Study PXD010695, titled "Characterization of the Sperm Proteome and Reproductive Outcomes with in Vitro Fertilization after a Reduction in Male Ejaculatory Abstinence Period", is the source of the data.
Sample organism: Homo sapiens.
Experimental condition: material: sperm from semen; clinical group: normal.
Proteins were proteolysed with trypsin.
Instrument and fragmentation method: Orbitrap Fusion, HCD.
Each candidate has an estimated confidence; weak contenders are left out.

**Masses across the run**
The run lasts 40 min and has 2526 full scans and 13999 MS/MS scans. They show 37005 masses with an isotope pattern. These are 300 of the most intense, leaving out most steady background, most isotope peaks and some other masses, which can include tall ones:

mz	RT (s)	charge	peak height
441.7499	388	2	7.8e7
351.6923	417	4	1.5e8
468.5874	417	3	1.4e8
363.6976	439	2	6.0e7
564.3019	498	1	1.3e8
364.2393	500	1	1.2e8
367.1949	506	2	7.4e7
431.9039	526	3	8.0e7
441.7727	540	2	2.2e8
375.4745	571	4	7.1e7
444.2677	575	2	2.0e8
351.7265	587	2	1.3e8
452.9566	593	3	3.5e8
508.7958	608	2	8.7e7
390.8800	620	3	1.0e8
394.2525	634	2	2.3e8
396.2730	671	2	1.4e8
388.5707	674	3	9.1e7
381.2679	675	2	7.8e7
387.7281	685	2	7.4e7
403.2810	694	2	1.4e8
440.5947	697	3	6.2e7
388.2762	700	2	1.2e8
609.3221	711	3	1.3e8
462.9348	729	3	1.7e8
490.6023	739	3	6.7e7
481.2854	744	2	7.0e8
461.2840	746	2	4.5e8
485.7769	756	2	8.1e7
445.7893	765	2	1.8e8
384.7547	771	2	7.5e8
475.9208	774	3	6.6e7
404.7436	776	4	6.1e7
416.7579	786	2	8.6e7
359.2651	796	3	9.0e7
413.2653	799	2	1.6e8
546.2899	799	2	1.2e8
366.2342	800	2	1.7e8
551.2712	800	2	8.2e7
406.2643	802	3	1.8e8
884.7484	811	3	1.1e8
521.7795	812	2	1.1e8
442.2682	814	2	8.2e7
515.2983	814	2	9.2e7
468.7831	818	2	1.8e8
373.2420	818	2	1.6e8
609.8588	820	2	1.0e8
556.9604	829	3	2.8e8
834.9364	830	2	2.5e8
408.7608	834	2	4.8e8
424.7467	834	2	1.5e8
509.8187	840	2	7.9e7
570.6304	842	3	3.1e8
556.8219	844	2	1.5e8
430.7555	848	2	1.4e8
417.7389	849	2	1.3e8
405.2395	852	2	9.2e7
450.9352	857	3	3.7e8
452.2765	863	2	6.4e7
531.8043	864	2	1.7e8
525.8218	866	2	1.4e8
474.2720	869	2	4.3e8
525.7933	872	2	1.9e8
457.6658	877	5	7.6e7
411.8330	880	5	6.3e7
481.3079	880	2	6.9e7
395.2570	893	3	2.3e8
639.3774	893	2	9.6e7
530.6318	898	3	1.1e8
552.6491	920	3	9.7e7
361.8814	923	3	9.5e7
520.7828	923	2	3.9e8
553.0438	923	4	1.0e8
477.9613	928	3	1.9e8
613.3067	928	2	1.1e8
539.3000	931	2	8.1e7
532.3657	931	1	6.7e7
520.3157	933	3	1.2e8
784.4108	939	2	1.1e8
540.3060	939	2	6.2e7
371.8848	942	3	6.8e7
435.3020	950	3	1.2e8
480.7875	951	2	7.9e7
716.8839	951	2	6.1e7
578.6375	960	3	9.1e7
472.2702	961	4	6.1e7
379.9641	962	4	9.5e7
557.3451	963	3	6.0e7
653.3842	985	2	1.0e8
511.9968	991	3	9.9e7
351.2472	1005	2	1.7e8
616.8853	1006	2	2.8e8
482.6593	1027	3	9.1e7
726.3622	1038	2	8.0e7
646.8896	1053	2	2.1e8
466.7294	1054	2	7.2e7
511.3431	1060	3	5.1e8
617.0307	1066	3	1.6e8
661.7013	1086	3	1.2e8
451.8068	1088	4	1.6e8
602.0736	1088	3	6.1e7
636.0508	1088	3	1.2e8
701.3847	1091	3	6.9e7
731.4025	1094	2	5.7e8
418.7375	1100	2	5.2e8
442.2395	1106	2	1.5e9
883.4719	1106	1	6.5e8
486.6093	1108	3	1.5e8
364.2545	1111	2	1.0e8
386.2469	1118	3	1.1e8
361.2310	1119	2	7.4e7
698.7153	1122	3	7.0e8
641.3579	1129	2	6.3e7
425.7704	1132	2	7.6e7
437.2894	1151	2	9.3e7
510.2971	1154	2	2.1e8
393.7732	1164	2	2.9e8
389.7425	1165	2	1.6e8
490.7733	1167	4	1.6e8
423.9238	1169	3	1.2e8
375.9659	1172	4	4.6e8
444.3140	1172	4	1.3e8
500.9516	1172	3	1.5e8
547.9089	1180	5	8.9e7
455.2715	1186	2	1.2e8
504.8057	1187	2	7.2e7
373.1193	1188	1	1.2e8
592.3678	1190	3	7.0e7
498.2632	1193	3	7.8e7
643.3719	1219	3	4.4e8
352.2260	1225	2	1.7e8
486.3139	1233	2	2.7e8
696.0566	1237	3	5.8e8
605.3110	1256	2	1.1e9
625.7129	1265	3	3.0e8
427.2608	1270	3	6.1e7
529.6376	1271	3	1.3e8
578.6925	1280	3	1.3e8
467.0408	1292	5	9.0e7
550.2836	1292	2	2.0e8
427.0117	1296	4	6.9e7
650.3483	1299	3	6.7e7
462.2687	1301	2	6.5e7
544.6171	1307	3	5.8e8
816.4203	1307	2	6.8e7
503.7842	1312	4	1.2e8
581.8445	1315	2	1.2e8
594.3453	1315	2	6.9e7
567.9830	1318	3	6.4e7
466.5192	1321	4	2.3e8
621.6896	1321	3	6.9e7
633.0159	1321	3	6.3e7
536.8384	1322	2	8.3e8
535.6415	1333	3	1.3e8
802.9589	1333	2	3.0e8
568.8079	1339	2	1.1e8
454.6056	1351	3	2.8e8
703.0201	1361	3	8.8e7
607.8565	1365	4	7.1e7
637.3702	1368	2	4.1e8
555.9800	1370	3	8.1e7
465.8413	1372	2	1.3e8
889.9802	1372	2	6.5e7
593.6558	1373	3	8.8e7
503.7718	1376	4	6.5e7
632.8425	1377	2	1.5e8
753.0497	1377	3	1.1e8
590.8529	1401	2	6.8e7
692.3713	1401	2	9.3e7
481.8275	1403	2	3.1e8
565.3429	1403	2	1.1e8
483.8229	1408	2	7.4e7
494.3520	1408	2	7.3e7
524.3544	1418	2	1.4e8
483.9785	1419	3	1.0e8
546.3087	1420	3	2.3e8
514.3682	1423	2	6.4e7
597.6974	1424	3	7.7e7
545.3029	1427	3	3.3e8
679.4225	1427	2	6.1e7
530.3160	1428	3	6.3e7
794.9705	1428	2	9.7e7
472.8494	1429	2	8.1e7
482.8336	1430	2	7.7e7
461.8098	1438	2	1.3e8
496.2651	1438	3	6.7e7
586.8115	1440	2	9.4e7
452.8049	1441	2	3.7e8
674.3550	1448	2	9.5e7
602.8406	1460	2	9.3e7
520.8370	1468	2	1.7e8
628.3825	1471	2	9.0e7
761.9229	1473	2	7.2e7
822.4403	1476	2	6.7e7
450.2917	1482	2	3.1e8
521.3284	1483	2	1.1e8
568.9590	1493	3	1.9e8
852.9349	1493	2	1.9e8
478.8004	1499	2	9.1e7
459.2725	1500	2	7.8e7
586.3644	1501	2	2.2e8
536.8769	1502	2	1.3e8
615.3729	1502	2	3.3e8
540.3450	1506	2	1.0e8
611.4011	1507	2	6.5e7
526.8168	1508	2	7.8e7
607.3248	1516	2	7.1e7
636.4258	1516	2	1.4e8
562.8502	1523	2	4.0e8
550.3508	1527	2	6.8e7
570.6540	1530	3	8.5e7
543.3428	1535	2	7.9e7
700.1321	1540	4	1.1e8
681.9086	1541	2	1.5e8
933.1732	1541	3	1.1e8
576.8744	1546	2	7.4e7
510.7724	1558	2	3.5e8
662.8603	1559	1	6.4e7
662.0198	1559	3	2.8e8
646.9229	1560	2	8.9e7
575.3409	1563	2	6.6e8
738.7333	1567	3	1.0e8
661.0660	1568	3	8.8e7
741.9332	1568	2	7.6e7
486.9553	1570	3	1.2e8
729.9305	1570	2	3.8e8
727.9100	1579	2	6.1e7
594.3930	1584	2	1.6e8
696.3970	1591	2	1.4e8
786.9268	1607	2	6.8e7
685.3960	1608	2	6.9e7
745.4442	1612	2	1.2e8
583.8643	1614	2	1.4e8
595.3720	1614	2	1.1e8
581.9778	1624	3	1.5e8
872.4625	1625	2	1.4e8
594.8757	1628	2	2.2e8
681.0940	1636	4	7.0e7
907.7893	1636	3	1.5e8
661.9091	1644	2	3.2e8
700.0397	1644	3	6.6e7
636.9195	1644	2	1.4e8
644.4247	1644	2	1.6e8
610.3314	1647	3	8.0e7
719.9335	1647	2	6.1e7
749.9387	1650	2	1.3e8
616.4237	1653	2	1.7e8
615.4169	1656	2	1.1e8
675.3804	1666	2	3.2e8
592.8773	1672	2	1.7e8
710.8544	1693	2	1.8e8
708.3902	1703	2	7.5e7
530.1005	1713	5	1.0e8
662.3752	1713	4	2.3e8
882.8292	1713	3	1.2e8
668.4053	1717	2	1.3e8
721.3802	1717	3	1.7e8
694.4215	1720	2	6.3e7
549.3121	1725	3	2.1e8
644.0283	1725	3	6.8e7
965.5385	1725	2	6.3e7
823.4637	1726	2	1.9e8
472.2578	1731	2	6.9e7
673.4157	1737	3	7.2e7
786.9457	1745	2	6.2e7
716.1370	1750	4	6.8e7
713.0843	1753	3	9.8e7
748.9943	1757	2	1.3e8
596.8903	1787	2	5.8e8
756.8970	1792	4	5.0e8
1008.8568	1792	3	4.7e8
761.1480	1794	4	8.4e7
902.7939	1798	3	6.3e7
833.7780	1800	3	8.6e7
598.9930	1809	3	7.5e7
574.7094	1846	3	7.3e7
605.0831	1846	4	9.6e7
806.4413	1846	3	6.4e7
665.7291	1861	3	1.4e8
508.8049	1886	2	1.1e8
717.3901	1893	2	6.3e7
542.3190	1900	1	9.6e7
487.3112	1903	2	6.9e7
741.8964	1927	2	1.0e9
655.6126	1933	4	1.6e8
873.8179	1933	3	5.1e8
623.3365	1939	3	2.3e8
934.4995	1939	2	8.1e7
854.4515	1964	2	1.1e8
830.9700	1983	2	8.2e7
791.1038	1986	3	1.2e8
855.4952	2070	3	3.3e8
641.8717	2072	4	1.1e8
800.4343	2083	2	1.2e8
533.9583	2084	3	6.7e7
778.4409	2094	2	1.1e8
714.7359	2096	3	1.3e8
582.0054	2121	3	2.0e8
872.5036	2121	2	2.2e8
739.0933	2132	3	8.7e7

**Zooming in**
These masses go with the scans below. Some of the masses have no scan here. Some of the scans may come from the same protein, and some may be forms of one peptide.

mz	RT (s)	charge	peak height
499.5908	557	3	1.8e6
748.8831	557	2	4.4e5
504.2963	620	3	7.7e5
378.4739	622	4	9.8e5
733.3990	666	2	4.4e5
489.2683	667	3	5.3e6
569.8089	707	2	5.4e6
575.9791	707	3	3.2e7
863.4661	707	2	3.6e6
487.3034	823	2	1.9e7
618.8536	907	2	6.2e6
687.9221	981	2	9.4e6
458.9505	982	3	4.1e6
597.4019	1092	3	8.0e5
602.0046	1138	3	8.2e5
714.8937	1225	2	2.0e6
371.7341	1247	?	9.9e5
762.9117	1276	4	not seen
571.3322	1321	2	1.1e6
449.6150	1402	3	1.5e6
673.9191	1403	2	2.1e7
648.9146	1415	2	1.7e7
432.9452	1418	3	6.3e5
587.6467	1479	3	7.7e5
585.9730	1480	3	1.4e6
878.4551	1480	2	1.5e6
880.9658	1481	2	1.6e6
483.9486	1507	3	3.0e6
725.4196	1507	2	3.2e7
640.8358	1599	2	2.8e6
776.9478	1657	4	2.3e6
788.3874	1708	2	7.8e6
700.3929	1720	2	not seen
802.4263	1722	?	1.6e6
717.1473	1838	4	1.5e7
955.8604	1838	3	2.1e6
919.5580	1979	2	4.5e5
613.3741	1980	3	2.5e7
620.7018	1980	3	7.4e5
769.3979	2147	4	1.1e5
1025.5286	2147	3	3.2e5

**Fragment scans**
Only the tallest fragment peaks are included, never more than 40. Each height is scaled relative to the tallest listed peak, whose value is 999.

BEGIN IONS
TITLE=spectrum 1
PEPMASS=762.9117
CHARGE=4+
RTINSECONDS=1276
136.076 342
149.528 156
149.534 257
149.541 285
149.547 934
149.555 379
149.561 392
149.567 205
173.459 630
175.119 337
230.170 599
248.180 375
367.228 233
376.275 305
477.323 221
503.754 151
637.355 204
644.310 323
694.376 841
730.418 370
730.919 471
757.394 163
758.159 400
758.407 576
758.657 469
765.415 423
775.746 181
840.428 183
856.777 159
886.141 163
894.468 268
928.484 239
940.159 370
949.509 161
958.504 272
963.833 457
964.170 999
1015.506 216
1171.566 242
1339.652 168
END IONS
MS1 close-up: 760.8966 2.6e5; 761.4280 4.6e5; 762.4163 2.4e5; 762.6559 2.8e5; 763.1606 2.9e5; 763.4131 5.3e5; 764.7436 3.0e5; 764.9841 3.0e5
Peptide call: (+229.16)-HINESLK(+229.16)ELNC(+57.02)EEK(+229.16)ENFAR at M+1
Match probability: 0.35
Alternative assignments: none of these (prob. 0.65)
From: Cilia- and flagella-associated protein 53 (CFAP53, Q96M91), if the peptide is right
Labelled peaks:
175.119 → y1
775.746 → y15^3+
856.777 → y17^3+
894.468 → y18^3+
367.228 → b1
958.504 → b18^3+
758.159 → p-18^4+
758.407 → p-17^4+
230.170 → cleaved tag
758.657 → p-17^4+ M+1

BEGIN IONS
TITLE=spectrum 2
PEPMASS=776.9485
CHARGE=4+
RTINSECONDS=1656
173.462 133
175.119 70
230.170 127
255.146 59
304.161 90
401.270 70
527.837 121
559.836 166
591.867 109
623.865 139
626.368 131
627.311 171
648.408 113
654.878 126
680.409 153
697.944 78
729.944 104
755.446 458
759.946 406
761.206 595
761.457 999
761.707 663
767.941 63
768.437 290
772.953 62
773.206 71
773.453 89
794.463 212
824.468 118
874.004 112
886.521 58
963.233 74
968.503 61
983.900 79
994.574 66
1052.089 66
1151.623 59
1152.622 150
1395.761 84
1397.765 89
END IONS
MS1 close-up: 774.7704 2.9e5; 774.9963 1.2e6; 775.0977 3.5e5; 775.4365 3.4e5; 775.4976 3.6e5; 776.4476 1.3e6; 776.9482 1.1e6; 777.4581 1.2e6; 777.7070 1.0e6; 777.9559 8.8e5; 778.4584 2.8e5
Peptide call: none found

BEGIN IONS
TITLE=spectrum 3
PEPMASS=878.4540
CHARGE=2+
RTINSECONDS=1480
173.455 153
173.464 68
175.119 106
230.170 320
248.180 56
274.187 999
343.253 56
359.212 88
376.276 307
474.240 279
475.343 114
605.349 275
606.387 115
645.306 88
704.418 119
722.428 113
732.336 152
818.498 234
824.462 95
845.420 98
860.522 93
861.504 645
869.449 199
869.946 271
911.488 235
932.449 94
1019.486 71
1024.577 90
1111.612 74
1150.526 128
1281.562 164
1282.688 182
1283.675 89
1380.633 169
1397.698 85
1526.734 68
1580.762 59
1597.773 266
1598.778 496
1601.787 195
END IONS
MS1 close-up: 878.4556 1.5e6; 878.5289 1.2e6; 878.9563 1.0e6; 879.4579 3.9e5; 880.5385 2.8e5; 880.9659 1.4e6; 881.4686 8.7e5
Peptide call: (+229.16)-EDGNSISSMMVK(+229.16)
Match probability: 0.99
From: Solute carrier family 15 member 2 (SLC15A2, Q16348)
Labelled peaks:
376.276 → y1
475.343 → y2
606.387 → y3
824.462 → y5
911.488 → y6
1024.577 → y7
1111.612 → y8
1397.698 → y11
359.212 → b1
474.240 → b2
645.306 → b4
732.336 → b5
845.420 → b6
932.449 → b7
1019.486 → b8
1150.526 → b9
1281.562 → b10
1380.633 → b11
869.449 → p-18^2+
869.946 → p-17^2+
230.170 → cleaved tag

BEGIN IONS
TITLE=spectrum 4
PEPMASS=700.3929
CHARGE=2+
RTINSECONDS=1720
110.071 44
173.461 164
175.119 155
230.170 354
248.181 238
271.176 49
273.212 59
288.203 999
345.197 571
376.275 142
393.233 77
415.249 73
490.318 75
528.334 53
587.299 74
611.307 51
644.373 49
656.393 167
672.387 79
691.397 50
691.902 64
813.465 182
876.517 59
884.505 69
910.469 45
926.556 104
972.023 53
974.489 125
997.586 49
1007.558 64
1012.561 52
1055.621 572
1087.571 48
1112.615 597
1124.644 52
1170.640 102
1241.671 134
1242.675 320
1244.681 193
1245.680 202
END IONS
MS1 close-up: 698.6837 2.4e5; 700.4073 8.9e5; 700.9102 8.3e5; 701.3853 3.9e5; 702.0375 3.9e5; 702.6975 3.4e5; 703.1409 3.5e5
Peptide call: (+229.16)-YMSWINK(+229.16)
Match probability: 0.90
From: Kallikrein-10 (KLK10, O43240)
Labelled peaks:
376.275 → y1
490.318 → y2
876.517 → y5
1007.558 → y6
393.233 → b1
611.307 → b3
910.469 → b5
230.170 → cleaved tag

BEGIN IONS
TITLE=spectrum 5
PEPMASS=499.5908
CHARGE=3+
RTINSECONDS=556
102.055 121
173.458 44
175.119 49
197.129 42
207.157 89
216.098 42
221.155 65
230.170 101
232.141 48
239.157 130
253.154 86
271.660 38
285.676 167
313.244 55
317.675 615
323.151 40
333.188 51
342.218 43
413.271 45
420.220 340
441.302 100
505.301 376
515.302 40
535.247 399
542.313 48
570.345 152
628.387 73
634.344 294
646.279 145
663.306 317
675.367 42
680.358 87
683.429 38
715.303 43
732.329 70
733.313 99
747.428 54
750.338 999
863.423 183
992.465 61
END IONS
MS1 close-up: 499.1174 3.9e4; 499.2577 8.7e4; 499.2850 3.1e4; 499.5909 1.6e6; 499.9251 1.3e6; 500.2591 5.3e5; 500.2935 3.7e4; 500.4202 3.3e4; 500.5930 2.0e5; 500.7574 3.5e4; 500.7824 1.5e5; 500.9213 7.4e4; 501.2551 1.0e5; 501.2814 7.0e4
Peptide call: M(+15.99)K(+229.16)ELSQDSTGR
Match probability: 0.99
From: Spermine synthase (SMS, P52788)
Labelled peaks:
175.119 → y1
232.141 → y2
333.188 → y3
420.220 → y4
535.247 → y5
663.306 → y6
750.338 → y7
863.423 → y8
992.465 → y9
675.367 → y10^2+
505.301 → b2
253.154 → b2^2+
634.344 → b3
317.675 → b3^2+
747.428 → b4
646.279 → y6-17
323.151 → y6-18^2+
732.329 → y7-18
733.313 → y7-17
441.302 → b2-64
570.345 → b3-64
683.429 → b4-64
216.098 → int(SQ)
102.055 → immonium E
230.170 → cleaved tag

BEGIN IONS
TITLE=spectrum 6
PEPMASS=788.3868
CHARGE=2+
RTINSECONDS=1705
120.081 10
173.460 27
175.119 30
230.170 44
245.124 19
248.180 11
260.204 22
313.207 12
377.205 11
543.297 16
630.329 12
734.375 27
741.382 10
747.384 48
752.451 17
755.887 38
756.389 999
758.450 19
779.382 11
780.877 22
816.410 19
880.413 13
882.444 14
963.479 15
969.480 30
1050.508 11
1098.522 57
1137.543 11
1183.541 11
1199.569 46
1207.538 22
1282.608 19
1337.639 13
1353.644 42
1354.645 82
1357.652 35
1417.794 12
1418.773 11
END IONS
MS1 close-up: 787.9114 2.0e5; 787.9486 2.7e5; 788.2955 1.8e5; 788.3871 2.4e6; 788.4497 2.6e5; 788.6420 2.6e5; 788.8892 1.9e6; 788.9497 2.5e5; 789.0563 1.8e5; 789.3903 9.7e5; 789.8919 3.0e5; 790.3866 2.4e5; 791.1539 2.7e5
Peptide call: (+229.16)-M(+15.99)TESWFSSLSR
Match probability: 0.90
From: 26S proteasome non-ATPase regulatory subunit 5 (PSMD5, Q16401)
Labelled peaks:
175.119 → y1
882.444 → y7
969.480 → y8
1098.522 → y9
1199.569 → y10
377.205 → b1
880.413 → b5
245.124 → y2-17
543.297 → b3-64
630.329 → b4-64
816.410 → b5-64
963.479 → b6-64
1050.508 → b7-64
1137.543 → b8-64
756.389 → p-64^2+
779.382 → p-18^2+
120.081 → immonium F
230.170 → cleaved tag

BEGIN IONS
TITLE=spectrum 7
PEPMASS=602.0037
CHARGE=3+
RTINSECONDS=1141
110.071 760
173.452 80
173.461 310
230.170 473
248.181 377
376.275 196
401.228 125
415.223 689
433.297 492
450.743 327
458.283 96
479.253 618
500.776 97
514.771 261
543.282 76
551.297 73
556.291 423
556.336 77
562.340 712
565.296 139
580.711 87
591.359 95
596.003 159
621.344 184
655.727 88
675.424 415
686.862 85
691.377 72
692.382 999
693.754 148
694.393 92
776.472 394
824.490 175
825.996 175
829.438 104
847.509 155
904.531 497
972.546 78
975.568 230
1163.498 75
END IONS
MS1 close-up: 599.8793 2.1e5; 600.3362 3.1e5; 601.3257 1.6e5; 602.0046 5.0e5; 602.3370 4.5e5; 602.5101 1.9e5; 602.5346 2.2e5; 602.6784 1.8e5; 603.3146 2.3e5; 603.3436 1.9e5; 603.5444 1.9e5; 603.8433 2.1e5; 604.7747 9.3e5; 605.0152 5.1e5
Peptide call: (+229.16)-EVYAHAGATLEGK(+229.16)
Match probability: 0.99
From: Kelch-like protein 22 (KLHL22, Q53GT1)
Labelled peaks:
376.275 → y1
433.297 → y2
562.340 → y3
675.424 → y4
776.472 → y5
847.509 → y6
904.531 → y7
975.568 → y8
458.283 → b2
621.344 → b3
692.382 → b4
829.438 → b5
415.223 → b5^2+
450.743 → b6^2+
479.253 → b7^2+
514.771 → b8^2+
565.296 → b9^2+
556.291 → b9-18^2+
596.003 → p-18^3+
110.071 → immonium H
230.170 → cleaved tag

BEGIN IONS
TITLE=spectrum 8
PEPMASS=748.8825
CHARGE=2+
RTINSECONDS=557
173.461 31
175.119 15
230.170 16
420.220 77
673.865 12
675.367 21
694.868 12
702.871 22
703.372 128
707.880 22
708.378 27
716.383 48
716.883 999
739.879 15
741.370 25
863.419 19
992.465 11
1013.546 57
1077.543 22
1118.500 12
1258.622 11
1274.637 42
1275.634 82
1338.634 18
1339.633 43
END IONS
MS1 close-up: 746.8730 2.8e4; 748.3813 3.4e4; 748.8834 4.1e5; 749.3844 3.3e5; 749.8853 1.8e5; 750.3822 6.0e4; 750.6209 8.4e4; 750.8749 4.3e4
Same neutral mass as scan 5, in a different charge state and at about the same time. The peaks in common include that scan's y1, y4, y8, y9 and y10^2+.
Peptide call: M(+15.99)K(+229.16)ELSQDSTGR
Match probability: 0.90
From: Spermine synthase (SMS, P52788)
Labelled peaks:
175.119 → y1
420.220 → y4
863.419 → y8
992.465 → y9
675.367 → y10^2+
1077.543 → b7
1013.546 → b7-64
716.883 → p-64^2+
739.879 → p-18^2+
230.170 → cleaved tag

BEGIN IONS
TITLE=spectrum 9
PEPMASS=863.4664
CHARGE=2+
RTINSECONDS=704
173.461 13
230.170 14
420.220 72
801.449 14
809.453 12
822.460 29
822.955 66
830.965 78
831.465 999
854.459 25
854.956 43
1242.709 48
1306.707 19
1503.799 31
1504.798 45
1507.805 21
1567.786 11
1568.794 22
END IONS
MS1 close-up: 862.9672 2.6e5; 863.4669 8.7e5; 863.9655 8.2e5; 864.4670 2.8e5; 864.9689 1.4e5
Peptide call: (+229.16)-M(+15.99)K(+229.16)ELSQDSTGR
Match probability: 0.60
Alternative assignments: none of these (prob. 0.40)
From: Spermine synthase (SMS, P52788), if the peptide is right
Labelled peaks:
420.220 → y4
1306.707 → b7
1242.709 → b7-64
831.465 → p-64^2+
854.459 → p-18^2+
854.956 → p-17^2+
230.170 → cleaved tag

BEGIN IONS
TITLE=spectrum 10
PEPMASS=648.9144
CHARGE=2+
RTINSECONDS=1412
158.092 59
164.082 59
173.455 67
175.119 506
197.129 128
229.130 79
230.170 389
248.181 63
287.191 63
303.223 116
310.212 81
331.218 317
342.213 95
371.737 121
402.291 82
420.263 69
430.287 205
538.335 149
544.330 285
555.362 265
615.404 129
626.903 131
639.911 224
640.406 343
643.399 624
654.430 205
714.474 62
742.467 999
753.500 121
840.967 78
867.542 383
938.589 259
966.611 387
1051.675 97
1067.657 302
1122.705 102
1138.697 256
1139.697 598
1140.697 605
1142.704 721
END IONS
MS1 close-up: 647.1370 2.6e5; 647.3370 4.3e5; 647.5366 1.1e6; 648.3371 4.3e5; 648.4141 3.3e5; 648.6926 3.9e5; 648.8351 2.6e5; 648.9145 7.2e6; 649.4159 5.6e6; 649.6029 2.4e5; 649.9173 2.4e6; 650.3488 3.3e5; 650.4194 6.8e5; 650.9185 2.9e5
Peptide call: (+229.16)-TVNVVPVIAR
Match probability: 0.99
From: Septin-12 (SEPTIN12, Q8IYM1)
Labelled peaks:
175.119 → y1
555.362 → y5
654.430 → y6
753.500 → y7
867.542 → y8
966.611 → y9
331.218 → b1
430.287 → b2
544.330 → b3
643.399 → b4
742.467 → b5
938.589 → b7
1051.675 → b8
1122.705 → b9
158.092 → y1-17
229.130 → y2-17
342.213 → y3-17
538.335 → y5-17
303.223 → a1
402.291 → a2
615.404 → a4
714.474 → a5
639.911 → p-18^2+
640.406 → p-17^2+
197.129 → int(VP)
310.212 → int(PVI)
230.170 → cleaved tag

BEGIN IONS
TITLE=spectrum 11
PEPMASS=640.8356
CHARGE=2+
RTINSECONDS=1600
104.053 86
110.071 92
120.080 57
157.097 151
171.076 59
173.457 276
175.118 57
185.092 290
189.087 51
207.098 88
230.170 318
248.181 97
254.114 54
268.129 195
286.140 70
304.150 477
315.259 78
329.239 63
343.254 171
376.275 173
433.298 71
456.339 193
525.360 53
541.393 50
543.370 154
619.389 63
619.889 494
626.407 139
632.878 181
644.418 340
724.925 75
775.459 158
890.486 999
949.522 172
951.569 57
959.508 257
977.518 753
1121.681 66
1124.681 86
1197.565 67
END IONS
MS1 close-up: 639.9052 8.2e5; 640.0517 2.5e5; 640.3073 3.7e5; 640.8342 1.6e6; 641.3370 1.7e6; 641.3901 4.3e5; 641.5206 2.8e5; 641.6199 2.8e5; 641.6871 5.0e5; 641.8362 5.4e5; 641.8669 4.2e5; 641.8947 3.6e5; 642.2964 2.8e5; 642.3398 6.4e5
Peptide call: (+229.16)-ILSTMDSPST
Match probability: 0.99
From: Acetyl-CoA carboxylase 1 (ACACA, Q13085)
Labelled peaks:
207.098 → y2
304.150 → y3
343.254 → b1
456.339 → b2
543.370 → b3
644.418 → b4
775.459 → b5
890.486 → b6
977.518 → b7
189.087 → y2-18
286.140 → y3-18
525.360 → b3-18
626.407 → b4-18
959.508 → b7-18
315.259 → a1
949.522 → a7
157.097 → int(SP-28)
185.092 → int(SP)
104.053 → immonium M
230.170 → cleaved tag

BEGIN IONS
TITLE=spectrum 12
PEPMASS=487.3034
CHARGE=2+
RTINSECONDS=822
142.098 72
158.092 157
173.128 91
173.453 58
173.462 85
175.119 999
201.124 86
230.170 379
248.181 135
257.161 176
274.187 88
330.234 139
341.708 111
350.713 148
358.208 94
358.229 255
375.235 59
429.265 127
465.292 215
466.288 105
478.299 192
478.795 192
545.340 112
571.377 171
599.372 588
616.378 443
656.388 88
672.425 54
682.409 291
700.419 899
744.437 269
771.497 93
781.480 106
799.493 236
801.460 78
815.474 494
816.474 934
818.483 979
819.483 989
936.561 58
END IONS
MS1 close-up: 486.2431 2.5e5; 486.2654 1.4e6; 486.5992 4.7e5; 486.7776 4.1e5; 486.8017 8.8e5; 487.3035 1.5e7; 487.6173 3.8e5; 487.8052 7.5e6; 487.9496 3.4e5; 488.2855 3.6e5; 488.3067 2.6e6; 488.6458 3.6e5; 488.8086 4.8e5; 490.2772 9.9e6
Peptide call: (+229.16)-QAGITVR
Match probability: 0.95
From: Plasma membrane calcium-transporting ATPase 4 (ATP2B4, P23634)
Labelled peaks:
175.119 → y1
274.187 → y2
375.235 → y3
545.340 → y5
616.378 → y6
358.229 → b1
429.265 → b2
599.372 → b4
700.419 → b5
799.493 → b6
158.092 → y1-17
257.161 → y2-17
358.208 → y3-17
682.409 → b5-18
781.480 → b6-18
330.234 → a1
571.377 → a4
672.425 → a5
771.497 → a6
478.299 → p-18^2+
478.795 → p-17^2+
173.128 → int(TV-28)
201.124 → int(TV)
230.170 → cleaved tag

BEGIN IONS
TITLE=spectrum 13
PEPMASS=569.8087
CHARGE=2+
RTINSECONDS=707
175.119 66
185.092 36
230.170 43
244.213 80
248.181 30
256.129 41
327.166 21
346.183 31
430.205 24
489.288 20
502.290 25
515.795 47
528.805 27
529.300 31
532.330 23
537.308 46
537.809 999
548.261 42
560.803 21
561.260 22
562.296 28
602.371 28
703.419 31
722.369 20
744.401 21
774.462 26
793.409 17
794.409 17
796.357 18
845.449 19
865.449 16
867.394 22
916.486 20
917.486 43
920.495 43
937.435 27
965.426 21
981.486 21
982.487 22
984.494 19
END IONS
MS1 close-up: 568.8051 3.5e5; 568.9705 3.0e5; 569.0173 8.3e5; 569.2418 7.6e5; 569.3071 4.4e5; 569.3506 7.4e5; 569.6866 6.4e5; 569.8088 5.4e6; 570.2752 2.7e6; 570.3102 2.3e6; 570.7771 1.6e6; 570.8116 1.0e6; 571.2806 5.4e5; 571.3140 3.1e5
Peptide call: (+229.16)-TGTLTM(+15.99)NR
Match probability: 0.90
From: Plasma membrane calcium-transporting ATPase 4 (ATP2B4, P23634) (or a close relative)
Labelled peaks:
175.119 → y1
489.288 → b3
602.371 → b4
703.419 → b5
744.401 → y7-64
537.809 → p-64^2+
560.803 → p-18^2+
230.170 → cleaved tag

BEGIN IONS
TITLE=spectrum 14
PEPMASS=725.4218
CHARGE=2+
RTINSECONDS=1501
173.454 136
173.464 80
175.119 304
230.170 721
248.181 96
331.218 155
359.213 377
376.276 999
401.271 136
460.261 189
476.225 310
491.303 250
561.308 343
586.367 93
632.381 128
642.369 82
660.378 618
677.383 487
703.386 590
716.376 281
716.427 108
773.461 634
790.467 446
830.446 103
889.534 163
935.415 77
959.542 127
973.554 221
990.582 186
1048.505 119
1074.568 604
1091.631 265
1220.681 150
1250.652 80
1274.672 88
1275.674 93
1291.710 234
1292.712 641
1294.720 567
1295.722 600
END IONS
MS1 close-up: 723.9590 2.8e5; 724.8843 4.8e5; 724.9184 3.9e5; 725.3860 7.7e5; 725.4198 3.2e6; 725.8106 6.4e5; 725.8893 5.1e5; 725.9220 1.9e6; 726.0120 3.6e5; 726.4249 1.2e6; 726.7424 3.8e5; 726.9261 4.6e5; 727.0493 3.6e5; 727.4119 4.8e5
Peptide call: (+229.16)-ETTVIWDK(+229.16)
Match probability: 0.99
From: Glycerol kinase 2 (GK2, Q14410)
Labelled peaks:
376.276 → y1
491.303 → y2
677.383 → y3
790.467 → y4
889.534 → y5
990.582 → y6
1091.631 → y7
359.213 → b1
460.261 → b2
561.308 → b3
660.378 → b4
773.461 → b5
959.542 → b6
1074.568 → b7
973.554 → y6-17
642.369 → b4-18
331.218 → a1
632.381 → a4
230.170 → cleaved tag

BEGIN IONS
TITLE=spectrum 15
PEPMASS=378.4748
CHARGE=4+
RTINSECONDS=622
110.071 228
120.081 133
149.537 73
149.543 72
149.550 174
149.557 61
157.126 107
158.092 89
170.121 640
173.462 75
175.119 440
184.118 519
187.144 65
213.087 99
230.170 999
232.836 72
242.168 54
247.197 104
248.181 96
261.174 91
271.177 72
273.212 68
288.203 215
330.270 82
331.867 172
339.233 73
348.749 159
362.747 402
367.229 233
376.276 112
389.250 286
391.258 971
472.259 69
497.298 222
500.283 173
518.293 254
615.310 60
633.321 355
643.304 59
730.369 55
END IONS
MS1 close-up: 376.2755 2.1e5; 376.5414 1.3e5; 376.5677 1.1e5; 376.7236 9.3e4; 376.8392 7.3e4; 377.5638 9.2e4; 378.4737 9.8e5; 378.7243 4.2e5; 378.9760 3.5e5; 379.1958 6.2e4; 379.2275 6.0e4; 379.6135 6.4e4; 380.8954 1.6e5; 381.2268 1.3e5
Peptide call: (+229.16)-HK(+229.16)GPDETLR
Match probability: 0.99
From: Bifunctional phosphoribosylaminoimidazole carboxylase/phosphoribosylaminoimidazole succinocarboxamide synthetase (PAICS, P22234)
Labelled peaks:
175.119 → y1
288.203 → y2
389.250 → y3
518.293 → y4
633.321 → y5
730.369 → y6
367.229 → b1
184.118 → b1^2+
362.747 → b2^2+
242.168 → b2^3+
391.258 → b3^2+
261.174 → b3^3+
497.298 → b5^2+
331.867 → b5^3+
158.092 → y1-17
271.177 → y2-17
500.283 → y4-18
615.310 → y5-18
339.233 → a1
213.087 → int(PD)
110.071 → immonium H
230.170 → cleaved tag

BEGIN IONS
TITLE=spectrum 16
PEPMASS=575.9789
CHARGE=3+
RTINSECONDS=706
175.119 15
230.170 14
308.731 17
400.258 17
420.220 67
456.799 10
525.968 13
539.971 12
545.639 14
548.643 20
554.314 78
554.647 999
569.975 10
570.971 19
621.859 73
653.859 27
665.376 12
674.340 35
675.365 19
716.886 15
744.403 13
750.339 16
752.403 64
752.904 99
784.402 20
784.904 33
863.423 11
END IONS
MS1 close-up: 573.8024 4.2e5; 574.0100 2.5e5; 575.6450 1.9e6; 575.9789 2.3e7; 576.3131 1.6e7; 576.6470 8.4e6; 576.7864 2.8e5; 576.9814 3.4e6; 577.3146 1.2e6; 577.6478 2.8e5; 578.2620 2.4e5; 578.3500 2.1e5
Compared with scan 5, the neutral mass is about 229.16 Da heavier. The peaks in common include scan 5's y1, y4, y7, y8 and y10^2+.
Peptide call: (+229.16)-M(+15.99)K(+229.16)ELSQDSTGR
Match probability: 0.90
From: Spermine synthase (SMS, P52788)
Labelled peaks:
175.119 → y1
420.220 → y4
750.339 → y7
863.423 → y8
675.365 → y10^2+
653.859 → b7^2+
554.647 → p-64^3+
569.975 → p-18^3+
230.170 → cleaved tag

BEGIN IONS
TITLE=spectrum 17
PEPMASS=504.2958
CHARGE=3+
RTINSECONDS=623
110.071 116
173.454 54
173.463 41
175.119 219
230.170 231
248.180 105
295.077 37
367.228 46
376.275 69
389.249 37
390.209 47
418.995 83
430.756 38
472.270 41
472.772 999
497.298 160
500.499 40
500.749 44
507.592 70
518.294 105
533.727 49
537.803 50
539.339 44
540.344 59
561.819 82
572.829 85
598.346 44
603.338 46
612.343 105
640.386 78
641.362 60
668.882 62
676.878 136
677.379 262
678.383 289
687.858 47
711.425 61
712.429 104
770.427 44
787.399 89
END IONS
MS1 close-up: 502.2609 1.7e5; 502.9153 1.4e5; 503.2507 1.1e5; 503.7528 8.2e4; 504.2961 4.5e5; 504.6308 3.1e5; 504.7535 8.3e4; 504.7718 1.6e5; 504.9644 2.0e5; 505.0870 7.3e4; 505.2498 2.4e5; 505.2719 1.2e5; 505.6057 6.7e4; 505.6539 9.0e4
The same neutral mass as scan 15, in a different charge state and at about the same time. The peaks in common include that scan's b1, b5^2+, y1, y3 and y4.
Peptide call: (+229.16)-HK(+229.16)GPDETLR
Match probability: 0.99
From: Bifunctional phosphoribosylaminoimidazole carboxylase/phosphoribosylaminoimidazole succinocarboxamide synthetase (PAICS, P22234)
Labelled peaks:
175.119 → y1
389.249 → y3
518.294 → y4
787.399 → y7
572.829 → y8^2+
367.228 → b1
497.298 → b5^2+
561.819 → b6^2+
612.343 → b7^2+
668.882 → b8^2+
603.338 → b7-18^2+
110.071 → immonium H
230.170 → cleaved tag

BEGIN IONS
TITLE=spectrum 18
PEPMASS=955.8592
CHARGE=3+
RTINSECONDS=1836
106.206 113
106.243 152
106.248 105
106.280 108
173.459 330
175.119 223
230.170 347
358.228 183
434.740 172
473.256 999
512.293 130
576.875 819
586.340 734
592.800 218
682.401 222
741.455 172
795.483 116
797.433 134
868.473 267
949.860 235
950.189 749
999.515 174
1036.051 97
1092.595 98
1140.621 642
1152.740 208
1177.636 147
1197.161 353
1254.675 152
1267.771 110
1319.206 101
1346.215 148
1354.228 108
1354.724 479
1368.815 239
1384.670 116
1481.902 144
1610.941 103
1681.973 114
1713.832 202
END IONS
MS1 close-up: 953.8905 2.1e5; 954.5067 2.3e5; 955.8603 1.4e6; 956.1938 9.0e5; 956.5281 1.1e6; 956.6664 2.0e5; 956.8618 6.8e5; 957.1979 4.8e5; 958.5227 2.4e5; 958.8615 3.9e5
Peptide call: (+229.16)-QDLPNAMNAAEITDK(+229.16)LGLHSLR
Match probability: 0.99
From: ADP-ribosylation factor 1 (ARF1, P84077) (or a close relative)
Labelled peaks:
175.119 → y1
512.293 → y4
682.401 → y6
795.483 → y7
1152.740 → y8
576.875 → y8^2+
1267.771 → y9
1368.815 → y10
1481.902 → y11
741.455 → y11^2+
1610.941 → y12
1681.973 → y13
1140.621 → y19^2+
1197.161 → y20^2+
1254.675 → y21^2+
358.228 → b1
473.256 → b2
586.340 → b3
797.433 → b5
868.473 → b6
999.515 → b7
1384.670 → b11
1713.832 → b14
1036.051 → b15^2+
1092.595 → b16^2+
1177.636 → b18^2+
949.860 → p-18^3+
950.189 → p-17^3+
230.170 → cleaved tag

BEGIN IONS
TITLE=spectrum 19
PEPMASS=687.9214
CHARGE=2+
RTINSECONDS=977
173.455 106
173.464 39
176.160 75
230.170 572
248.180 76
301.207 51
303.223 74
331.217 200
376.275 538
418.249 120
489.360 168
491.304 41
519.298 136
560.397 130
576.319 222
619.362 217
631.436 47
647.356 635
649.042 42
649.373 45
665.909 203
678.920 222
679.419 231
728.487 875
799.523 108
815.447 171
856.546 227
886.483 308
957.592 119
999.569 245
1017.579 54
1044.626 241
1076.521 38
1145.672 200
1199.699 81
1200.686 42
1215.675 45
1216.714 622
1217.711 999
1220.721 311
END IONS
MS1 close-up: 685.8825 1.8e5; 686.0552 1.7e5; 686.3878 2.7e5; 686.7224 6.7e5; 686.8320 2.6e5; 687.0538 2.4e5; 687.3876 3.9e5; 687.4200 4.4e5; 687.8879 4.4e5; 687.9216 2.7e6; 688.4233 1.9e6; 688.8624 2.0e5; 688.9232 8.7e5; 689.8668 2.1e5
Peptide call: (+229.16)-TSTGAPAAIK(+229.16)
Match probability: 0.99
From: Macrophage-capping protein (CAPG, P40121)
Labelled peaks:
376.275 → y1
489.360 → y2
560.397 → y3
631.436 → y4
728.487 → y5
799.523 → y6
856.546 → y7
957.592 → y8
1044.626 → y9
331.217 → b1
418.249 → b2
519.298 → b3
576.319 → b4
647.356 → b5
815.447 → b7
886.483 → b8
999.569 → b9
303.223 → a1
491.304 → a3
619.362 → a5
678.920 → p-18^2+
230.170 → cleaved tag
679.419 → p-18^2+ M+1

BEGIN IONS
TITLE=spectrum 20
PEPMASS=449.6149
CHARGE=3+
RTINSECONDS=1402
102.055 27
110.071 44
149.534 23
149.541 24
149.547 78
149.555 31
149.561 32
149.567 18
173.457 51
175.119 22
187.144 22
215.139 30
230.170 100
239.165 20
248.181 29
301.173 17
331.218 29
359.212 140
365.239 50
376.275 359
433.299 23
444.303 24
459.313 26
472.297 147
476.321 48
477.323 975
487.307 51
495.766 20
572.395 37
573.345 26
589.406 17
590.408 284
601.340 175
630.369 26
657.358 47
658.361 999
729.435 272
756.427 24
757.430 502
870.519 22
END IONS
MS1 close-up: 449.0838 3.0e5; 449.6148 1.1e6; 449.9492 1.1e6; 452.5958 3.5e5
Peptide call: (+229.16)-ELEGVITK(+229.16)
Match probability: 0.99
From: General vesicular transport factor p115 (USO1, O60763)
Labelled peaks:
376.275 → y1
477.323 → y2
239.165 → y2^2+
590.408 → y3
359.212 → b1
472.297 → b2
601.340 → b3
658.361 → b4
757.430 → b5
870.519 → b6
459.313 → y2-18
572.395 → y3-18
365.239 → y5-17^2+
331.218 → a1
444.303 → a2
573.345 → a3
630.369 → a4
729.435 → a5
187.144 → int(IT-28)
215.139 → int(IT)
102.055 → immonium E
230.170 → cleaved tag

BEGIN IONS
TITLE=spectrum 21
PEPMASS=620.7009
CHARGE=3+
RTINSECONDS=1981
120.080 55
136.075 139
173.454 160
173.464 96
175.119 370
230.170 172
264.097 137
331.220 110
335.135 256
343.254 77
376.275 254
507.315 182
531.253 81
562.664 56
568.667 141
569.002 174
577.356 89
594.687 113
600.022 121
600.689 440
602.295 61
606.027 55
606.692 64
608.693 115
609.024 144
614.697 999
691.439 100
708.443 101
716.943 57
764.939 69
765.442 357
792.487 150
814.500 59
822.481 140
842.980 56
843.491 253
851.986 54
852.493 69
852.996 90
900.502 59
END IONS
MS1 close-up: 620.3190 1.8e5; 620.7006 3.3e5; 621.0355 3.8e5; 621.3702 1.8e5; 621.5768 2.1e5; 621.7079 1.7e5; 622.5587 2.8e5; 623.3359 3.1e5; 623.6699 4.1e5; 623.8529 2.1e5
Peptide call: none found

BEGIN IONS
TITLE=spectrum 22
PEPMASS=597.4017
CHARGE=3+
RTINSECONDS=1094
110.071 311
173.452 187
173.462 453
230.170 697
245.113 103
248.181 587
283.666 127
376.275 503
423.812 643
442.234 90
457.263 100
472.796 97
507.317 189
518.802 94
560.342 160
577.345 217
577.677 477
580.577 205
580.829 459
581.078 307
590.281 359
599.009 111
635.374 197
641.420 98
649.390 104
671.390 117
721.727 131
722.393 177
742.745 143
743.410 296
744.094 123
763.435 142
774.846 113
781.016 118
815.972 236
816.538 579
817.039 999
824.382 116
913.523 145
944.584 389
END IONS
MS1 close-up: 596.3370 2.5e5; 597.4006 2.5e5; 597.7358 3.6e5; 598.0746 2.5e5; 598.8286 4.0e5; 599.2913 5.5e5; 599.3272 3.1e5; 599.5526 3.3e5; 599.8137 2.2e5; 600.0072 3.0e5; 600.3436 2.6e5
Peptide call: (+229.16)-K(+229.16)EIDIK(+229.16)K(+229.16)
Match probability: 0.70
Alternative assignments: none of these (prob. 0.30)
From: T-complex protein 1 subunit gamma (CCT3, P49368), if the peptide is right
Labelled peaks:
376.275 → y1
423.812 → y3^2+
944.584 → b4
472.796 → b4^2+
230.170 → cleaved tag

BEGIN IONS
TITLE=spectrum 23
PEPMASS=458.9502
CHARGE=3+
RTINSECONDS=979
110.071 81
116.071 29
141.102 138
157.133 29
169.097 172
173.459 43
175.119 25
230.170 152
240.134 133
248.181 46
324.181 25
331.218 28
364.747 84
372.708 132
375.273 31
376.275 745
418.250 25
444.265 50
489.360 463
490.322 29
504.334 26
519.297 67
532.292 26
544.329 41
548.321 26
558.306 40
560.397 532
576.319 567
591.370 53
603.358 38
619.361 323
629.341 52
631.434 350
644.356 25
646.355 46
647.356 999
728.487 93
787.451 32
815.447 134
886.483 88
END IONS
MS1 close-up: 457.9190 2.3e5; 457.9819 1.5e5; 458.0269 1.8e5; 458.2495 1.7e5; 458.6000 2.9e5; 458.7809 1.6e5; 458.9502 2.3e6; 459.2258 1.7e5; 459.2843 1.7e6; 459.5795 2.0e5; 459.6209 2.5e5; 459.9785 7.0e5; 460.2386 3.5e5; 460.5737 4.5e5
Same neutral mass as scan 19, at another charge and at about the same time. Recurring here: scan 19's b5, b7, b8, y1, y2, y3, y4 and y5.
Peptide call: (+229.16)-TSTGAPAAIK(+229.16)
Match probability: 0.99
From: Macrophage-capping protein (CAPG, P40121)
Labelled peaks:
376.275 → y1
489.360 → y2
560.397 → y3
631.434 → y4
728.487 → y5
364.747 → y5^2+
331.218 → b1
418.250 → b2
519.297 → b3
576.319 → b4
647.356 → b5
815.447 → b7
886.483 → b8
558.306 → b4-18
629.341 → b5-18
548.321 → a4
619.361 → a5
787.451 → a7
141.102 → int(AP-28)
169.097 → int(AP)
240.134 → int(APA)
230.170 → cleaved tag

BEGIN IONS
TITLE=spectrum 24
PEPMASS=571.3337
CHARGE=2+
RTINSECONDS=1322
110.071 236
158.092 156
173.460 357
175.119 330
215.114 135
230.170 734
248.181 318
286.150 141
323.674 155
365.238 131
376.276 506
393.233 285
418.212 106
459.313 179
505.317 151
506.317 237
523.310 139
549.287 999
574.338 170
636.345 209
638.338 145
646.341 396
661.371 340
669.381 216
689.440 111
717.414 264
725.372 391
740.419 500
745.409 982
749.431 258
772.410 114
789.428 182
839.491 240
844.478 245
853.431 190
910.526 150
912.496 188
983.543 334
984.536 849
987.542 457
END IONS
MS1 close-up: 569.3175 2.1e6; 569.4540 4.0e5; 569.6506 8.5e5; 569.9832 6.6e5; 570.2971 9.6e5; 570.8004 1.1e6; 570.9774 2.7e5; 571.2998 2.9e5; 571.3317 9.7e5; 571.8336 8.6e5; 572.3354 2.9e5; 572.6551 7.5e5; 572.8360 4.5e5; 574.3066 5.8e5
Peptide call: (+229.16)-YIYAVAGR
Match probability: 0.99
From: Kelch-like protein 22 (KLHL22, Q53GT1)
Labelled peaks:
175.119 → y1
636.345 → y6
749.431 → y7
393.233 → b1
506.317 → b2
669.381 → b3
740.419 → b4
839.491 → b5
910.526 → b6
158.092 → y1-17
215.114 → y2-17
286.150 → y3-17
365.238 → a1
230.170 → cleaved tag

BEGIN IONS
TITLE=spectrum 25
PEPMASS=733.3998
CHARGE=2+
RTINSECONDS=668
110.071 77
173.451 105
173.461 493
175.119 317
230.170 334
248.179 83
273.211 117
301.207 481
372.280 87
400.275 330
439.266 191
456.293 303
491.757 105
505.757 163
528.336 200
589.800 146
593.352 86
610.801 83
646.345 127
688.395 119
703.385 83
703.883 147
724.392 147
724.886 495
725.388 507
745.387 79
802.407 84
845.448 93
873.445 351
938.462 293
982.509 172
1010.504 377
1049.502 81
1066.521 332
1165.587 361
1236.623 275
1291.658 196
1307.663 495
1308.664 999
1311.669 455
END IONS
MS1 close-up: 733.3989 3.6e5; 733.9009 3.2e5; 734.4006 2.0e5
Peptide call: (+229.16)-AVQGC(+57.02)GAHPAIR
Match probability: 0.99
From: Neurofibromin (NF1, P21359)
Labelled peaks:
175.119 → y1
456.293 → y4
593.352 → y5
938.462 → y9
1066.521 → y10
1165.587 → y11
301.207 → b1
400.275 → b2
528.336 → b3
745.387 → b5
802.407 → b6
873.445 → b7
1010.504 → b8
505.757 → b8^2+
589.800 → b10^2+
646.345 → b11^2+
439.266 → y4-17
1049.502 → y10-17
273.211 → a1
372.280 → a2
845.448 → a7
982.509 → a8
724.392 → p-18^2+
724.886 → p-17^2+
110.071 → immonium H
230.170 → cleaved tag
725.388 → p-17^2+ M+1

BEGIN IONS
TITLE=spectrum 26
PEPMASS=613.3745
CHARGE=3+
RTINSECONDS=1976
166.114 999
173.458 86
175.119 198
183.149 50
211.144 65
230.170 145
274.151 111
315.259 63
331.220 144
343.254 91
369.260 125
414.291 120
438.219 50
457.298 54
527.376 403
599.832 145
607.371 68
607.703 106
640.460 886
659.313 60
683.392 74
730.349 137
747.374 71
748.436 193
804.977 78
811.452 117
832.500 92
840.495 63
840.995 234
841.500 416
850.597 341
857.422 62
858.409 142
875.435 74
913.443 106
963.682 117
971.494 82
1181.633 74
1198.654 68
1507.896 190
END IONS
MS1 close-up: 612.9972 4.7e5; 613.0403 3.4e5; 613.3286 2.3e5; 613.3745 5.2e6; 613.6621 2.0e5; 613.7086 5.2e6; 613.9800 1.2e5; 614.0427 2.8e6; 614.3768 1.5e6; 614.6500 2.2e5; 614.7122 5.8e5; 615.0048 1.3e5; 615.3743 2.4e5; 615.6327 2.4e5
Peptide call: (+229.16)-IALLPLLQAETDRR
Match probability: 0.99
From: NADH dehydrogenase [ubiquinone] 1 alpha subcomplex subunit 13 (NDUFA13, Q9P0J0)
Labelled peaks:
175.119 → y1
331.220 → y2
166.114 → y2^2+
274.151 → y4^2+
747.374 → y6
875.435 → y7
438.219 → y7^2+
1198.654 → y10
599.832 → y10^2+
748.436 → y13^2+
343.254 → b1
414.291 → b2
527.376 → b3
640.460 → b4
850.597 → b6
963.682 → b7
1507.896 → b12
832.500 → b13^2+
659.313 → y5-17
730.349 → y6-17
857.422 → y7-18
858.409 → y7-17
971.494 → y8-17
1181.633 → y10-17
315.259 → a1
607.371 → p-18^3+
607.703 → p-17^3+
183.149 → int(LP-28)
211.144 → int(LP)
230.170 → cleaved tag

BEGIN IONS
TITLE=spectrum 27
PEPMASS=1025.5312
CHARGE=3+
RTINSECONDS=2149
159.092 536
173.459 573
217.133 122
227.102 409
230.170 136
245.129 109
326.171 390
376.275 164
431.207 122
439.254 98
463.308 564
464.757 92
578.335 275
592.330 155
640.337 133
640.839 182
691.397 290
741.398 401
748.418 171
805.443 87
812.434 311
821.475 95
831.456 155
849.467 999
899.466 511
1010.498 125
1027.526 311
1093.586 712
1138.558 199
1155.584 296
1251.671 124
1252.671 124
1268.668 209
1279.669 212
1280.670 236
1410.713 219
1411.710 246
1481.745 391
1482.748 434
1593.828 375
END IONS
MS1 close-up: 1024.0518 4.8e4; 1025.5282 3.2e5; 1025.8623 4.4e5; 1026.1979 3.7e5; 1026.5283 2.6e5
Peptide call: (+229.16)-NTFVGTPFWMAPEVIQQSAYDSK(+229.16)
Match probability: 0.99
From: Serine/threonine-protein kinase 26 (STK26, Q9P289)
Labelled peaks:
376.275 → y1
463.308 → y2
578.335 → y3
741.398 → y4
812.434 → y5
899.466 → y6
1027.526 → y7
1155.584 → y8
1268.668 → y9
1593.828 → y12
592.330 → b3
691.397 → b4
748.418 → b5
849.467 → b6
1093.586 → b8
1279.669 → b9
1410.713 → b10
1481.745 → b11
1010.498 → y7-17
1138.558 → y8-17
831.456 → b6-18
821.475 → a6
1251.671 → a9
217.133 → int(PF-28)
227.102 → int(PE)
245.129 → int(PF)
326.171 → int(PEV)
431.207 → int(PFW)
439.254 → int(PEVI)
159.092 → immonium W
230.170 → cleaved tag
1252.671 → a9 M+1
1280.670 → b9 M+1
1411.710 → b10 M+1
1482.748 → b11 M+1

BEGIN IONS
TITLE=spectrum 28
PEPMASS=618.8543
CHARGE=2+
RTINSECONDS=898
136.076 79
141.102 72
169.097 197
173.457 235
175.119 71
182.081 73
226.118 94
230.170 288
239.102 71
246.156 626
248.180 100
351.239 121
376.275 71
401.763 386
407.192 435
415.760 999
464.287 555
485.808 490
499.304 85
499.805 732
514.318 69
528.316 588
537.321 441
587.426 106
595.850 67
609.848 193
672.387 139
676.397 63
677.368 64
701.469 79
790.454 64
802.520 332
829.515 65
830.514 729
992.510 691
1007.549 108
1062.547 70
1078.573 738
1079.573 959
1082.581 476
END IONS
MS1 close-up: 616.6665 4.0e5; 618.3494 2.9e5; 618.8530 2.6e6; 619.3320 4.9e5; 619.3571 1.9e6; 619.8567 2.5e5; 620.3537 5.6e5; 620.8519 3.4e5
Peptide call: (+229.16)-K(+229.16)GGEPAGY
Match probability: 0.99
From: Glutathione hydrolase 1 proenzyme (GGT1, P19440) (or a close relative)
Labelled peaks:
182.081 → y1
239.102 → y2
407.192 → y4
587.426 → b1
701.469 → b3
830.514 → b4
415.760 → b4^2+
464.287 → b5^2+
499.805 → b6^2+
528.316 → b7^2+
802.520 → a4
609.848 → p-18^2+
226.118 → int(PAG)
136.076 → immonium Y
230.170 → cleaved tag

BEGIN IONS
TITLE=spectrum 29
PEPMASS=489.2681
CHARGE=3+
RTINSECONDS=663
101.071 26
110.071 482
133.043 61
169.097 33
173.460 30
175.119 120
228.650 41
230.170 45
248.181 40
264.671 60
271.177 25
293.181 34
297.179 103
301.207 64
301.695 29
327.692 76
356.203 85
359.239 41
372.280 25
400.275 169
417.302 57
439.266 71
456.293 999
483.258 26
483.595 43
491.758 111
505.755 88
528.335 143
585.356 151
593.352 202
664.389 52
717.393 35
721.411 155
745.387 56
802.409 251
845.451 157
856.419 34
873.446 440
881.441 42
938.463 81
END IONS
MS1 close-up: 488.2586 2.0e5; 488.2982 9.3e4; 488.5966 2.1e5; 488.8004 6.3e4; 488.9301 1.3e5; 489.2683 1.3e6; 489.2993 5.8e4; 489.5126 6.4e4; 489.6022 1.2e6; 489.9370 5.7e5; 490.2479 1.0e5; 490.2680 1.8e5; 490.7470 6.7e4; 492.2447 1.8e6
Same neutral mass as scan 25, in a different charge state and at about the same time. Recurring here: scan 25's b5, b6, b7, b8^2+, y1, y4, y5 and y9.
Peptide call: (+229.16)-AVQGC(+57.02)GAHPAIR
Match probability: 0.99
From: Neurofibromin (NF1, P21359)
Labelled peaks:
175.119 → y1
359.239 → y3
456.293 → y4
228.650 → y4^2+
593.352 → y5
297.179 → y5^2+
664.389 → y6
721.411 → y7
881.441 → y8
938.463 → y9
301.207 → b1
400.275 → b2
528.335 → b3
585.356 → b4
745.387 → b5
802.409 → b6
873.446 → b7
505.755 → b8^2+
271.177 → y2-17
439.266 → y4-17
856.419 → b7-17
372.280 → a2
717.393 → a5
845.451 → a7
483.595 → p-17^3+
169.097 → int(PA)
101.071 → immonium Q
110.071 → immonium H
133.043 → immonium C(cam)
230.170 → cleaved tag

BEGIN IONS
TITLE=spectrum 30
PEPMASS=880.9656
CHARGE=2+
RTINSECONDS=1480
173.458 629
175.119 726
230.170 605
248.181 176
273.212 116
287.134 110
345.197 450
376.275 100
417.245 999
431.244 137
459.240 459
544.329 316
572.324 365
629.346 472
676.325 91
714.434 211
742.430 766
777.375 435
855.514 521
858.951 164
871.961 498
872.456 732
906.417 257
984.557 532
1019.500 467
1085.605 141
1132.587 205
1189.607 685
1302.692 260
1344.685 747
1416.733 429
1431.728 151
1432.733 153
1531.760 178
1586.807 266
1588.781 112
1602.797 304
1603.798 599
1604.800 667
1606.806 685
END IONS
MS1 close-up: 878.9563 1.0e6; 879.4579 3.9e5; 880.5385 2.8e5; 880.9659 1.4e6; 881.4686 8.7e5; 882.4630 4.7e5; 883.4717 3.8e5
Peptide call: (+229.16)-DNLGIIETSGDIER
Match probability: 0.99
From: Glycerol kinase 2 (GK2, Q14410)
Labelled peaks:
175.119 → y1
417.245 → y3
676.325 → y6
777.375 → y7
906.417 → y8
1019.500 → y9
1132.587 → y10
1189.607 → y11
1302.692 → y12
1416.733 → y13
345.197 → b1
459.240 → b2
572.324 → b3
629.346 → b4
742.430 → b5
855.514 → b6
984.557 → b7
1085.605 → b8
1344.685 → b11
1586.807 → b13
287.134 → y2-17
431.244 → a2
544.329 → a3
714.434 → a5
871.961 → p-18^2+
872.456 → p-17^2+
230.170 → cleaved tag

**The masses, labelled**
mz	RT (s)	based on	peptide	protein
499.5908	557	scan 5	M(+15.99)K(+229.16)ELSQDSTGR	SMS
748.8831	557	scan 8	M(+15.99)K(+229.16)ELSQDSTGR	SMS
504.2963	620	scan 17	(+229.16)-HK(+229.16)GPDETLR	PAICS
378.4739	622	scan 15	(+229.16)-HK(+229.16)GPDETLR	PAICS
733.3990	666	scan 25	(+229.16)-AVQGC(+57.02)GAHPAIR	NF1
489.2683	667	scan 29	(+229.16)-AVQGC(+57.02)GAHPAIR	NF1
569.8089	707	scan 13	(+229.16)-TGTLTM(+15.99)NR	ATP2B4 (or a close relative)
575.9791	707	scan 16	(+229.16)-M(+15.99)K(+229.16)ELSQDSTGR	SMS
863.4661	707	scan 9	(+229.16)-M(+15.99)K(+229.16)ELSQDSTGR (uncertain)	SMS, if the peptide is right
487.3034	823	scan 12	(+229.16)-QAGITVR	ATP2B4
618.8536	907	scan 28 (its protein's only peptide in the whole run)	(+229.16)-K(+229.16)GGEPAGY	GGT1 (or a close relative) (rests on one peptide)
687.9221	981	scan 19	(+229.16)-TSTGAPAAIK(+229.16)	CAPG
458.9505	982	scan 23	(+229.16)-TSTGAPAAIK(+229.16)	CAPG
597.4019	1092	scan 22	(+229.16)-K(+229.16)EIDIK(+229.16)K(+229.16) (uncertain)	CCT3, if the peptide is right
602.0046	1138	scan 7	(+229.16)-EVYAHAGATLEGK(+229.16)	KLHL22
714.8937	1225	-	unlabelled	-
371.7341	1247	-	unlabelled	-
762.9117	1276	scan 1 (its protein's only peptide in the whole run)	(+229.16)-HINESLK(+229.16)ELNC(+57.02)EEK(+229.16)ENFAR at M+1 (only a guess)	CFAP53, if the peptide is right (rests on one peptide)
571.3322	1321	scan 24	(+229.16)-YIYAVAGR	KLHL22
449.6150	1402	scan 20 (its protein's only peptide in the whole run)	(+229.16)-ELEGVITK(+229.16)	USO1 (rests on one peptide)
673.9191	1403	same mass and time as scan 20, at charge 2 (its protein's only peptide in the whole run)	(+229.16)-ELEGVITK(+229.16)	USO1 (rests on one peptide)
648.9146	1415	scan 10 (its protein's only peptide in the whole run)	(+229.16)-TVNVVPVIAR	SEPTIN12 (rests on one peptide)
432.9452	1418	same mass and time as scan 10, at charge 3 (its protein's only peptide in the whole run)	(+229.16)-TVNVVPVIAR	SEPTIN12 (rests on one peptide)
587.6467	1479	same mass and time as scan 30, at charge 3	(+229.16)-DNLGIIETSGDIER	GK2
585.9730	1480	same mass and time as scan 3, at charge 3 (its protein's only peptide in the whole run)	(+229.16)-EDGNSISSMMVK(+229.16)	SLC15A2 (rests on one peptide)
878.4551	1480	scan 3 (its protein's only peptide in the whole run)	(+229.16)-EDGNSISSMMVK(+229.16)	SLC15A2 (rests on one peptide)
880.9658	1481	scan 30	(+229.16)-DNLGIIETSGDIER	GK2
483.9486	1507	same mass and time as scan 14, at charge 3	(+229.16)-ETTVIWDK(+229.16)	GK2
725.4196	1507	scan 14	(+229.16)-ETTVIWDK(+229.16)	GK2
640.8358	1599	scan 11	(+229.16)-ILSTMDSPST	ACACA
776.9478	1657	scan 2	unlabelled	-
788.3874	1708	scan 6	(+229.16)-M(+15.99)TESWFSSLSR	PSMD5
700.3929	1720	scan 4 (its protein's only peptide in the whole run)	(+229.16)-YMSWINK(+229.16)	KLK10 (rests on one peptide)
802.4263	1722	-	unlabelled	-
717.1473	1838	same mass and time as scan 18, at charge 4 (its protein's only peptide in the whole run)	(+229.16)-QDLPNAMNAAEITDK(+229.16)LGLHSLR	ARF1 (or a close relative) (rests on one peptide)
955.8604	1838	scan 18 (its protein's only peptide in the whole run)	(+229.16)-QDLPNAMNAAEITDK(+229.16)LGLHSLR	ARF1 (or a close relative) (rests on one peptide)
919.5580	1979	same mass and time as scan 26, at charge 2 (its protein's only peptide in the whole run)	(+229.16)-IALLPLLQAETDRR	NDUFA13 (rests on one peptide)
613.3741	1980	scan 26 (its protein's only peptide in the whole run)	(+229.16)-IALLPLLQAETDRR	NDUFA13 (rests on one peptide)
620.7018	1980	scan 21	unlabelled	-
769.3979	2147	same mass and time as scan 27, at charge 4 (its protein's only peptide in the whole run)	(+229.16)-NTFVGTPFWMAPEVIQQSAYDSK(+229.16)	STK26 (rests on one peptide)
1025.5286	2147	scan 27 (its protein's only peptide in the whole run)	(+229.16)-NTFVGTPFWMAPEVIQQSAYDSK(+229.16)	STK26 (rests on one peptide)

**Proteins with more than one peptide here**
- Scans 7 and 24: 2 peptides of Kelch-like protein 22 (KLHL22, Q53GT1). These scans cover residues 400-407 and 435-447 of its 634 residues.
- Scans 12 and 13: 2 peptides of Plasma membrane calcium-transporting ATPase 4 (ATP2B4, P23634). These scans cover residues 467-474 and 687-693 of its 1241 residues. 1 of the peptides could also come from a close relative.
- Scans 14 and 30: 2 peptides of Glycerol kinase 2 (GK2, Q14410). These scans cover residues 95-102 and 334-347 of its 553 residues.